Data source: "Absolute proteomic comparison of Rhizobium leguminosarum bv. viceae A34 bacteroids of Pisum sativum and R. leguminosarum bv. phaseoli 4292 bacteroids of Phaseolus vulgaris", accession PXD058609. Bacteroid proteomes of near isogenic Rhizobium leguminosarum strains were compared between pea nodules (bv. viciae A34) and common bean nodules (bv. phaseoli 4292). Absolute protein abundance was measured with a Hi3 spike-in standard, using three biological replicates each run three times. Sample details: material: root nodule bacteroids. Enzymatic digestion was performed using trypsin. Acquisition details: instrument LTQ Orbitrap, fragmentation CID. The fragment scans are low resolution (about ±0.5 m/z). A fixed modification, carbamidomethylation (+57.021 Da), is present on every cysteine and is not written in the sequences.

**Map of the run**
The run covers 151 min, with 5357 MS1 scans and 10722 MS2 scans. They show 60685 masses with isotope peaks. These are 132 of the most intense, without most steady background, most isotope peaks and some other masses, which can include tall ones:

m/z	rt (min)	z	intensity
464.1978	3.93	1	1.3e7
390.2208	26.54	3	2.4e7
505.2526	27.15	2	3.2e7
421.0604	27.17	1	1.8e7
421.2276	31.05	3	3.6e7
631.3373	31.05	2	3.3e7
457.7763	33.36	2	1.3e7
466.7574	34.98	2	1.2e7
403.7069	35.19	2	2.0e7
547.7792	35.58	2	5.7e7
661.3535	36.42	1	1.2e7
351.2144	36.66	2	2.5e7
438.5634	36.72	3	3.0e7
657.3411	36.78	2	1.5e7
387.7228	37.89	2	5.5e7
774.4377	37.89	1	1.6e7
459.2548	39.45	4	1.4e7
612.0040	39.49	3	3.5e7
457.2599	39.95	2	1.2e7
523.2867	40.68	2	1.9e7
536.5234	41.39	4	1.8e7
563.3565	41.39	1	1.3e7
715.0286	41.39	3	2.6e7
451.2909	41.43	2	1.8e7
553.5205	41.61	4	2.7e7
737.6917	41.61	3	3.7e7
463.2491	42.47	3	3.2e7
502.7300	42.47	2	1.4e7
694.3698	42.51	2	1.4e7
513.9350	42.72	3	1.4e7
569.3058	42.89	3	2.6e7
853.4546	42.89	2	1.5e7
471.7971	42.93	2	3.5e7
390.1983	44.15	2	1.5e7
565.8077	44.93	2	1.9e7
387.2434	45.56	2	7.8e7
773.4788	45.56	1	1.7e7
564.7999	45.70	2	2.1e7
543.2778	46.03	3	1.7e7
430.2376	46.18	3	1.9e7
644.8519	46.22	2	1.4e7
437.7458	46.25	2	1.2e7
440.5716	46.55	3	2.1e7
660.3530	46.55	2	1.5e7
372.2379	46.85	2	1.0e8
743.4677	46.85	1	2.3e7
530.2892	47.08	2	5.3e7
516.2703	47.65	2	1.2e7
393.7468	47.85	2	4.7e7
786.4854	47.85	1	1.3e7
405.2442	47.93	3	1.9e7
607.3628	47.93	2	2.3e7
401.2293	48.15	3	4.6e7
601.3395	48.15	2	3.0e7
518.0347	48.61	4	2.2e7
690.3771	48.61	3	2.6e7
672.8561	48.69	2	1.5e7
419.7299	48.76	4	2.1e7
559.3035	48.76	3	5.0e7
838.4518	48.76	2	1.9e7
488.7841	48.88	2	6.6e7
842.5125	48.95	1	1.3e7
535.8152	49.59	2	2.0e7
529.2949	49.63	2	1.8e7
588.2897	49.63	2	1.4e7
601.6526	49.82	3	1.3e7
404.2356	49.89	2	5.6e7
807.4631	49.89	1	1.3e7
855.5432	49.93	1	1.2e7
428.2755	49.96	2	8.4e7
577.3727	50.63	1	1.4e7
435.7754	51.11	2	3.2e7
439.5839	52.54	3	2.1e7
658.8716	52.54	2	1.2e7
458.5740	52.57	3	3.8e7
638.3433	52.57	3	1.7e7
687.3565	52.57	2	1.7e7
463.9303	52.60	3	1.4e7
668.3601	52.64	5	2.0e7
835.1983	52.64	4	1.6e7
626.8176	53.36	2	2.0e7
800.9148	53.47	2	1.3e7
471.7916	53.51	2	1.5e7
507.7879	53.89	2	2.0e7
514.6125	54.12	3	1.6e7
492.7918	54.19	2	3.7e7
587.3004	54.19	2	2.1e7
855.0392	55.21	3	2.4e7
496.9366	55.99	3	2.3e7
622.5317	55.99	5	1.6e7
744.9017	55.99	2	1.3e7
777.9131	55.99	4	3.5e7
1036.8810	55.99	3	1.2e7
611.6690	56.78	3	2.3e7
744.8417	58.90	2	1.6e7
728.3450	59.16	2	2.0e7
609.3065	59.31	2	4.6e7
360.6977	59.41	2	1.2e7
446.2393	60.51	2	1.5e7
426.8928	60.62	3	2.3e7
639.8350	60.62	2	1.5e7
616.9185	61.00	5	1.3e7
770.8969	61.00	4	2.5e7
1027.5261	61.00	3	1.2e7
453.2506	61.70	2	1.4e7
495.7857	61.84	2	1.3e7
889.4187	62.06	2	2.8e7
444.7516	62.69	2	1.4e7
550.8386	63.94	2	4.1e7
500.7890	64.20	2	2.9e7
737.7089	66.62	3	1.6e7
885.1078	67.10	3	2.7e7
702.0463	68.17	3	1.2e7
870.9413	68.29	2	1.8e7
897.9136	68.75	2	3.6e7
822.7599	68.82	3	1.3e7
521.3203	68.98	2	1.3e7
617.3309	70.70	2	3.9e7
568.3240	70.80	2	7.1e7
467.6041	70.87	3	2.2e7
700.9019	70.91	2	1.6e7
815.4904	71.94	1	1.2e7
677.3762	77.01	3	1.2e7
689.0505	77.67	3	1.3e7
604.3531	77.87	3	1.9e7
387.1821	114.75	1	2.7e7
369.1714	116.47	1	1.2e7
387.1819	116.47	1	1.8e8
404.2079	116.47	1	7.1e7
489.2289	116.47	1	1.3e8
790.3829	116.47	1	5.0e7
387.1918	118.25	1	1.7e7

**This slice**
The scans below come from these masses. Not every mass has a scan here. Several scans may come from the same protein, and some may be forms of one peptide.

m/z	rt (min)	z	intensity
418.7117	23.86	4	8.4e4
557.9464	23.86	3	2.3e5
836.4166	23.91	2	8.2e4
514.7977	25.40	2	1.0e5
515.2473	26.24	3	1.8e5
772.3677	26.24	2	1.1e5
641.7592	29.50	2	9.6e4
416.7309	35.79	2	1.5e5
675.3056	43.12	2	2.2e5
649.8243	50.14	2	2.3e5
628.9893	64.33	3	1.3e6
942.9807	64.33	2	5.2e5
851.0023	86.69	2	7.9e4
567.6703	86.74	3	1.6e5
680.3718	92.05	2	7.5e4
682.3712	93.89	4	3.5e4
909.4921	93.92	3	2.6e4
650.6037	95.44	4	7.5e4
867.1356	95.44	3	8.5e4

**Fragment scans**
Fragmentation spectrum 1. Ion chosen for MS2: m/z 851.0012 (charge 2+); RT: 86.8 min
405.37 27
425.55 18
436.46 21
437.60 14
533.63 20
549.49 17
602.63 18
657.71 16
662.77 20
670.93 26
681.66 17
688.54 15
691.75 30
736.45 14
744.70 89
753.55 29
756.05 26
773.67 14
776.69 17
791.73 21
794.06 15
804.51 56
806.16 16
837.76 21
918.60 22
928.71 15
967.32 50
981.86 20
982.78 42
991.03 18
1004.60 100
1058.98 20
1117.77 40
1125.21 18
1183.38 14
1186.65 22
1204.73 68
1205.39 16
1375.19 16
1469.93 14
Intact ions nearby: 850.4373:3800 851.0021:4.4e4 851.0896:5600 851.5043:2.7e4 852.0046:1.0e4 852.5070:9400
First choice: NVLGLSLSLLSAETRK (confidence 0.99)
Protein: Probable periplasmic serine endoprotease DegP-like (GUK36_08540, A0A444IKG3)
Fragment annotation: 744.70 y14^2; 794.06 y15^2; 804.51 y7; 1004.60 y9; 1117.77 y10; 1186.65 y11-H2O; 1204.73 y11; 1469.93 y14-H2O

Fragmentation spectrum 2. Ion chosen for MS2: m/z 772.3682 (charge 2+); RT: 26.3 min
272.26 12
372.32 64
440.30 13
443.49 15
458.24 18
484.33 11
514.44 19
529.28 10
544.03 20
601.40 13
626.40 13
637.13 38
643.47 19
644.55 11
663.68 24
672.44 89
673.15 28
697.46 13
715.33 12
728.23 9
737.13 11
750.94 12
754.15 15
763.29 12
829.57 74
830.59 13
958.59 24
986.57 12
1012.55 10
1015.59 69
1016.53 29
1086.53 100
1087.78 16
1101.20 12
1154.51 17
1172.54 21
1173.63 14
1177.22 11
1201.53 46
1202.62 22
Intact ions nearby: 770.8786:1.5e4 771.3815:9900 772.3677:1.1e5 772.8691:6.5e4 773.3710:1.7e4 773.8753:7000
First choice: AEAADAGEGEEAAPKK (confidence 0.99)
Protein: Trigger factor (tig, A0A8G2MRP0)
Fragment annotation: 272.26 b3; 372.32 y3; 440.30 b5-H2O; 443.49 y4; 458.24 b5; 514.44 y5; 529.28 b6; 544.03 y11^2; 601.40 y12^2; 626.40 y6-NH3; 637.13 y13^2; 643.47 y6; 672.44 y14^2; 715.33 b8; 737.13 y15^2; 763.29 precursor-H2O^2; 829.57 y8; 830.59 y8 isotope; 958.59 y9; 1012.55 b11-H2O; 1015.59 y10; 1016.53 y10 isotope; 1086.53 y11; 1154.51 b13-H2O; 1172.54 b13; 1173.63 b13 isotope; 1201.53 y12; 1202.62 y12 isotope

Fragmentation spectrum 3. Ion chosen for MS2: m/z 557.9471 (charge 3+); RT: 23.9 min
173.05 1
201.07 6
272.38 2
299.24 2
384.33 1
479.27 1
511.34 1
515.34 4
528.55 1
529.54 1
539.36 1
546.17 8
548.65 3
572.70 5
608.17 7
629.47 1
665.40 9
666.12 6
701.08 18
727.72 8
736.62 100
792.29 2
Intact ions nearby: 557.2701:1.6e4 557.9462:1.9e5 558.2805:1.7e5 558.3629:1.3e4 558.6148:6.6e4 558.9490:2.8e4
Against scan 2, the neutral mass is about 128.10 Da heavier. Shifted by that mass, divided by the ion's charge: that scan's y11^2 to 608.17 (y12^2 here), y12^2 to 665.40 (y13^2 here), y13^2 to 701.08 (y14^2 here), y14^2 to 736.62 (y15^2 here).
First choice: AEAADAGEGEEAAPKKK (confidence 0.90)
Protein: Trigger factor (tig, A0A8G2MRP0)
Fragment annotation: 201.07 b2; 572.70 y11^2; 608.17 y12^2; 665.40 y13^2; 701.08 y14^2; 727.72 y15-H2O^2; 736.62 y15^2; 792.29 y16-H2O^2

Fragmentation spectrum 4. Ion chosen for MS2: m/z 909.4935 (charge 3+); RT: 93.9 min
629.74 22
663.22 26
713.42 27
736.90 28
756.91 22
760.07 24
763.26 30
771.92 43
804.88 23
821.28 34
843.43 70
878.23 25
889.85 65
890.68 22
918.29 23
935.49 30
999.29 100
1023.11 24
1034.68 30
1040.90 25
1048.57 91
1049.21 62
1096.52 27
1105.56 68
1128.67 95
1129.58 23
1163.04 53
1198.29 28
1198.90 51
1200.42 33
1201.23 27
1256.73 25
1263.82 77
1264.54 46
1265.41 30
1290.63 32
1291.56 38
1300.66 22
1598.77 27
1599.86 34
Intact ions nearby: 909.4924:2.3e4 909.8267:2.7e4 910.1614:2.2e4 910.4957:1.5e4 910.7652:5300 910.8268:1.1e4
First choice: SIMADLVNEIVREQPAAILSSRGEK (confidence 0.99)
Protein: Trigger factor (tig, A0A8G2MRP0)
Fragment annotation: 663.22 y6; 771.92 y14^2; 821.28 y15^2; 999.29 y18^2; 1048.57 y19^2; 1105.56 y20^2; 1128.67 y11; 1129.58 y11 isotope; 1163.04 y21^2; 1198.29 y22^2; 1256.73 y12; 1263.82 y23^2; 1290.63 b24^2; 1598.77 b14

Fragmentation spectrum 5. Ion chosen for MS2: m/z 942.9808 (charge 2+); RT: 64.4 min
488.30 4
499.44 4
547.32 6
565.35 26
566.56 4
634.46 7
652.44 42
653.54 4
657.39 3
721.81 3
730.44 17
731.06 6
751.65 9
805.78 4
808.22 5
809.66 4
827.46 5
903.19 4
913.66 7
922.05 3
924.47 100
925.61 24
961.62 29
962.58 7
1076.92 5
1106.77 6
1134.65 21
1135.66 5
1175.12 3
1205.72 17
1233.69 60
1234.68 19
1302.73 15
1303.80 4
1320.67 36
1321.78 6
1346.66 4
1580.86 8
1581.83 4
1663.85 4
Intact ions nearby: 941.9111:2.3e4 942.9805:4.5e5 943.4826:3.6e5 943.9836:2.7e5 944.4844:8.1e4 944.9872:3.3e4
First choice: FYDLNRDPIVSPYTGK (confidence 0.99)
Protein: TIGR02300 family protein (BMW22_21485, A0A1L3ZDX4)
Fragment annotation: 547.32 y5-H2O; 565.35 y5; 634.46 y6-H2O; 652.44 y6; 653.54 y6 isotope; 730.44 y13^2; 751.65 y7; 809.66 b6; 924.47 b7; 925.61 b7 isotope; 961.62 y9; 962.58 y9 isotope; 1134.65 b9; 1135.66 b9 isotope; 1205.72 a10; 1233.69 b10; 1234.68 b10 isotope; 1302.73 b11-H2O; 1320.67 b11; 1321.78 b11 isotope; 1346.66 y12; 1580.86 b13; 1581.83 b13 isotope; 1663.85 b14-H2O

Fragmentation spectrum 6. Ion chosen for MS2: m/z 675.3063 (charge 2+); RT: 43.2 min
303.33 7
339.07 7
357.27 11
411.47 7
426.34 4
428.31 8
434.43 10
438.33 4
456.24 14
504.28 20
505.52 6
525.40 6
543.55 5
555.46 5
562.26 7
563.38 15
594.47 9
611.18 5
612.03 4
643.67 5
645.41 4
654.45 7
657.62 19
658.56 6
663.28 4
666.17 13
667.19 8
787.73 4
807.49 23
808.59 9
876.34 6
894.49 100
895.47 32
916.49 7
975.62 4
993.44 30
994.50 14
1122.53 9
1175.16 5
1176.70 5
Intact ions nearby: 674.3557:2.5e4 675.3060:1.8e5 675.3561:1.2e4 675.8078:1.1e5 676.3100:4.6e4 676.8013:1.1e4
First choice: AGVEVSEDEMQR (confidence 0.99)
Protein: Trigger factor (tig, A0A8G2MRP0)
Fragment annotation: 303.33 y2; 357.27 b4; 428.31 a5; 434.43 y3; 438.33 b5-H2O; 456.24 b5; 525.40 b6-H2O; 563.38 y4; 654.45 b7-H2O; 666.17 precursor-H2O^2; 807.49 y6; 808.59 y6 isotope; 894.49 y7; 895.47 y7 isotope; 916.49 b9; 975.62 y8-H2O; 993.44 y8; 994.50 y8 isotope; 1122.53 y9

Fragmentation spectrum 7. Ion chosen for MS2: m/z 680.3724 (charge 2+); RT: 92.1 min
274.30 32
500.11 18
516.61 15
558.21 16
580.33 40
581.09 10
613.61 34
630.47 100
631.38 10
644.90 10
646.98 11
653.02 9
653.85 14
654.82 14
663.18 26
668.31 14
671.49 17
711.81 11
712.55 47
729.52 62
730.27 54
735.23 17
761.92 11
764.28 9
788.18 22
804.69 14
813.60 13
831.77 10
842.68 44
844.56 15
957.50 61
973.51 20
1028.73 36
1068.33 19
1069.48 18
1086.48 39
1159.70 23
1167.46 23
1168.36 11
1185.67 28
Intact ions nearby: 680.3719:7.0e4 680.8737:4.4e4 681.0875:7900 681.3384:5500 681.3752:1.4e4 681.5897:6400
First choice: SIMADLVNEIVR (confidence 0.99)
Protein: Trigger factor (tig, A0A8G2MRP0)
Fragment annotation: 274.30 y2; 580.33 y10^2; 630.47 y5; 671.49 precursor-H2O^2; 712.55 b7-H2O or y6-NH3; 729.52 y6; 842.68 y7; 844.56 b8; 957.50 y8; 973.51 b9; 1028.73 y9; 1159.70 y10; 1185.67 b11

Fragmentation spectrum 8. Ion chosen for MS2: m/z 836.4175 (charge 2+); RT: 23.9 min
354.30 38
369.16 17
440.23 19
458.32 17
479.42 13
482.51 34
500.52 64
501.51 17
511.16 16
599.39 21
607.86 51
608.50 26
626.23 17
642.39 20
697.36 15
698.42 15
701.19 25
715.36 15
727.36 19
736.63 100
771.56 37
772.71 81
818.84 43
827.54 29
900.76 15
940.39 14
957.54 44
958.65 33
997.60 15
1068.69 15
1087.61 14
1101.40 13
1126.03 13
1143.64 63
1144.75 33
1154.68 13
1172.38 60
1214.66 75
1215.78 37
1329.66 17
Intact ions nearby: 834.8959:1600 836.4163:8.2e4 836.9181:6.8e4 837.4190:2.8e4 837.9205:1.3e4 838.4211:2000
The same neutral mass as scan 3, at another charge and at about the same time. Recurring here: that scan's y12^2, y14^2 and y15^2.
First choice: AEAADAGEGEEAAPKKK (confidence 0.99)
Protein: Trigger factor (tig, A0A8G2MRP0)
Fragment annotation: 440.23 b5-H2O; 458.32 b5; 479.42 y9^2; 500.52 y4; 501.51 y4 isotope; 511.16 b6-H2O; 607.86 y12^2; 642.39 y6; 697.36 b8-H2O; 701.19 y14^2; 715.36 b8; 727.36 y15-H2O^2; 736.63 y15^2; 771.56 y7; 827.54 precursor-H2O^2; 900.76 y8; 957.54 y9; 958.65 y9 isotope; 1101.40 b12; 1143.64 y11; 1144.75 y11 isotope; 1172.38 b13; 1214.66 y12; 1215.78 y12 isotope; 1329.66 y13

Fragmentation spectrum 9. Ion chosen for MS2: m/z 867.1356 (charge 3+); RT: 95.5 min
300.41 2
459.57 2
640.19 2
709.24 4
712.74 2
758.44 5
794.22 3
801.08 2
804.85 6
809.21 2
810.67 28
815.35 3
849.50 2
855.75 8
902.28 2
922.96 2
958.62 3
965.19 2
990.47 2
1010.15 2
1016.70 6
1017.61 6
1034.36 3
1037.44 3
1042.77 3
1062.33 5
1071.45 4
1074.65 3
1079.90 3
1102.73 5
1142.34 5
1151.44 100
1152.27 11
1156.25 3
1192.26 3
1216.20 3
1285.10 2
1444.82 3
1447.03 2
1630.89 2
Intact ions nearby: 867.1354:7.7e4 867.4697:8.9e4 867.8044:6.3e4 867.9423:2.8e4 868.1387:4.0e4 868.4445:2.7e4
First choice: GLKPGDVIVEVAQEFMKSPDAVAAK (confidence 0.90)
Protein: Probable periplasmic serine endoprotease DegP-like (GUK36_08540, A0A444IKG3)
Fragment annotation: 758.44 y8; 810.67 y23^3; 1016.70 y19^2; 1071.45 b20^2; 1102.73 y21^2; 1151.44 y22^2; 1156.25 b22^2

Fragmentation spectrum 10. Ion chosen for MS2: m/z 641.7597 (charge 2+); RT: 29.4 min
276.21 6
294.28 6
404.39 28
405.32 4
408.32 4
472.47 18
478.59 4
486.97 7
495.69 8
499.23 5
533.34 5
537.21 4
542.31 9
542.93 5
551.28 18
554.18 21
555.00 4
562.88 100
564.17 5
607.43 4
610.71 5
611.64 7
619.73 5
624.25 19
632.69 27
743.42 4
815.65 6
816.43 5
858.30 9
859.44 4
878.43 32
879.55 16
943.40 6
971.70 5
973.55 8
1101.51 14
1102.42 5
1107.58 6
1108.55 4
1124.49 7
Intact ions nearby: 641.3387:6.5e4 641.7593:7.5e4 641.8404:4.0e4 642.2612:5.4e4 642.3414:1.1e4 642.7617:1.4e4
First choice: SAPKDEDDDQY (confidence 0.85)
Protein: DUF1013 domain-containing protein (GGE16_003668, A0AAE2SYI2)
Fragment annotation: 408.32 y3-NH3; 499.23 b5; 542.31 b10-H2O^2; 551.28 b10^2; 562.88 y9^2; 632.69 precursor-H2O^2; 743.42 b7; 858.30 b8; 859.44 b8 isotope; 973.55 b9; 1101.51 b10; 1102.42 b10 isotope; 1107.58 y9-NH3; 1108.55 y9-NH3 isotope; 1124.49 y9

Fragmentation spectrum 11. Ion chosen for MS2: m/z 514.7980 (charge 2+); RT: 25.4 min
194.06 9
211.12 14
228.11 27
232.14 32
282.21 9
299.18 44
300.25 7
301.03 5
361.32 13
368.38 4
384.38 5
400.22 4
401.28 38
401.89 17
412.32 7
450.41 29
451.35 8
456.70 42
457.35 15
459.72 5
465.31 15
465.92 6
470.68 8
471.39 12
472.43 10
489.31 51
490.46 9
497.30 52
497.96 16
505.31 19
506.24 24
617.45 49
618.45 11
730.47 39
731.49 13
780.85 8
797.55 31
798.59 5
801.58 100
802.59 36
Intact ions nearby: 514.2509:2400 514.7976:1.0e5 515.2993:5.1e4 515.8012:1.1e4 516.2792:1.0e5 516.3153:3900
First choice: VQALKQEGR (confidence 0.99)
Protein: Probable periplasmic serine endoprotease DegP-like (GUK36_08540, A0A444IKG3)
Fragment annotation: 211.12 b2-NH3; 228.11 b2; 232.14 y2; 282.21 b3-NH3; 299.18 b3; 361.32 y3; 384.38 a4; 401.28 y7^2; 412.32 b4; 465.31 y8^2; 489.31 y4; 490.46 y4 isotope; 617.45 y5; 618.45 y5 isotope; 730.47 y6; 731.49 y6 isotope; 797.55 b7; 798.59 b7 isotope; 801.58 y7; 802.59 y7 isotope

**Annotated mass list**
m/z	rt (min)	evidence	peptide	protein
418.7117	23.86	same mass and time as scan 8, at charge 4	AEAADAGEGEEAAPKKK	tig
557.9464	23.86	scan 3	AEAADAGEGEEAAPKKK	tig
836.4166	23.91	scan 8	AEAADAGEGEEAAPKKK	tig
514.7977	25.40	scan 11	VQALKQEGR	Probable periplasmic serine endoprotease DegP-like (A0A444IKG3)
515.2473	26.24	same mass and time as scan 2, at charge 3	AEAADAGEGEEAAPKK	tig
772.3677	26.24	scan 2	AEAADAGEGEEAAPKK	tig
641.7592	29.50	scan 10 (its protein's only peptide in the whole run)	SAPKDEDDDQY	DUF1013 domain-containing protein (A0AAE2SYI2) (rests on one peptide)
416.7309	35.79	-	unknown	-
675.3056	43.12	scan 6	AGVEVSEDEMQR	tig
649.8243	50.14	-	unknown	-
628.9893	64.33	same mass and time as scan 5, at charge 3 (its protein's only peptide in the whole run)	FYDLNRDPIVSPYTGK	TIGR02300 family protein (A0A1L3ZDX4) (rests on one peptide)
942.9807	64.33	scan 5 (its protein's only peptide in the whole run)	FYDLNRDPIVSPYTGK	TIGR02300 family protein (A0A1L3ZDX4) (rests on one peptide)
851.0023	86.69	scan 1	NVLGLSLSLLSAETRK	Probable periplasmic serine endoprotease DegP-like (A0A444IKG3)
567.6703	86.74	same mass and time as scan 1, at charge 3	NVLGLSLSLLSAETRK	Probable periplasmic serine endoprotease DegP-like (A0A444IKG3)
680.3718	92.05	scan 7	SIMADLVNEIVR	tig
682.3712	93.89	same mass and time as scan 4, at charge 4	SIMADLVNEIVREQPAAILSSRGEK	tig
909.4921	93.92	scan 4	SIMADLVNEIVREQPAAILSSRGEK	tig
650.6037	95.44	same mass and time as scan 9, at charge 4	GLKPGDVIVEVAQEFMKSPDAVAAK	Probable periplasmic serine endoprotease DegP-like (A0A444IKG3)
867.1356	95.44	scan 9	GLKPGDVIVEVAQEFMKSPDAVAAK	Probable periplasmic serine endoprotease DegP-like (A0A444IKG3)

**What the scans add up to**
- Scans 1, 9 and 11: 3 peptides of Probable periplasmic serine endoprotease DegP-like (GUK36_08540, A0A444IKG3). These scans cover residues 495-510 and 536-569 of its 591 residues.
- Scans 2, 3, 4, 6, 7 and 8: 5 peptides of Trigger factor (tig, A0A8G2MRP0). These scans cover residues 61-85, 370-381 and 465-481 of its 494 residues.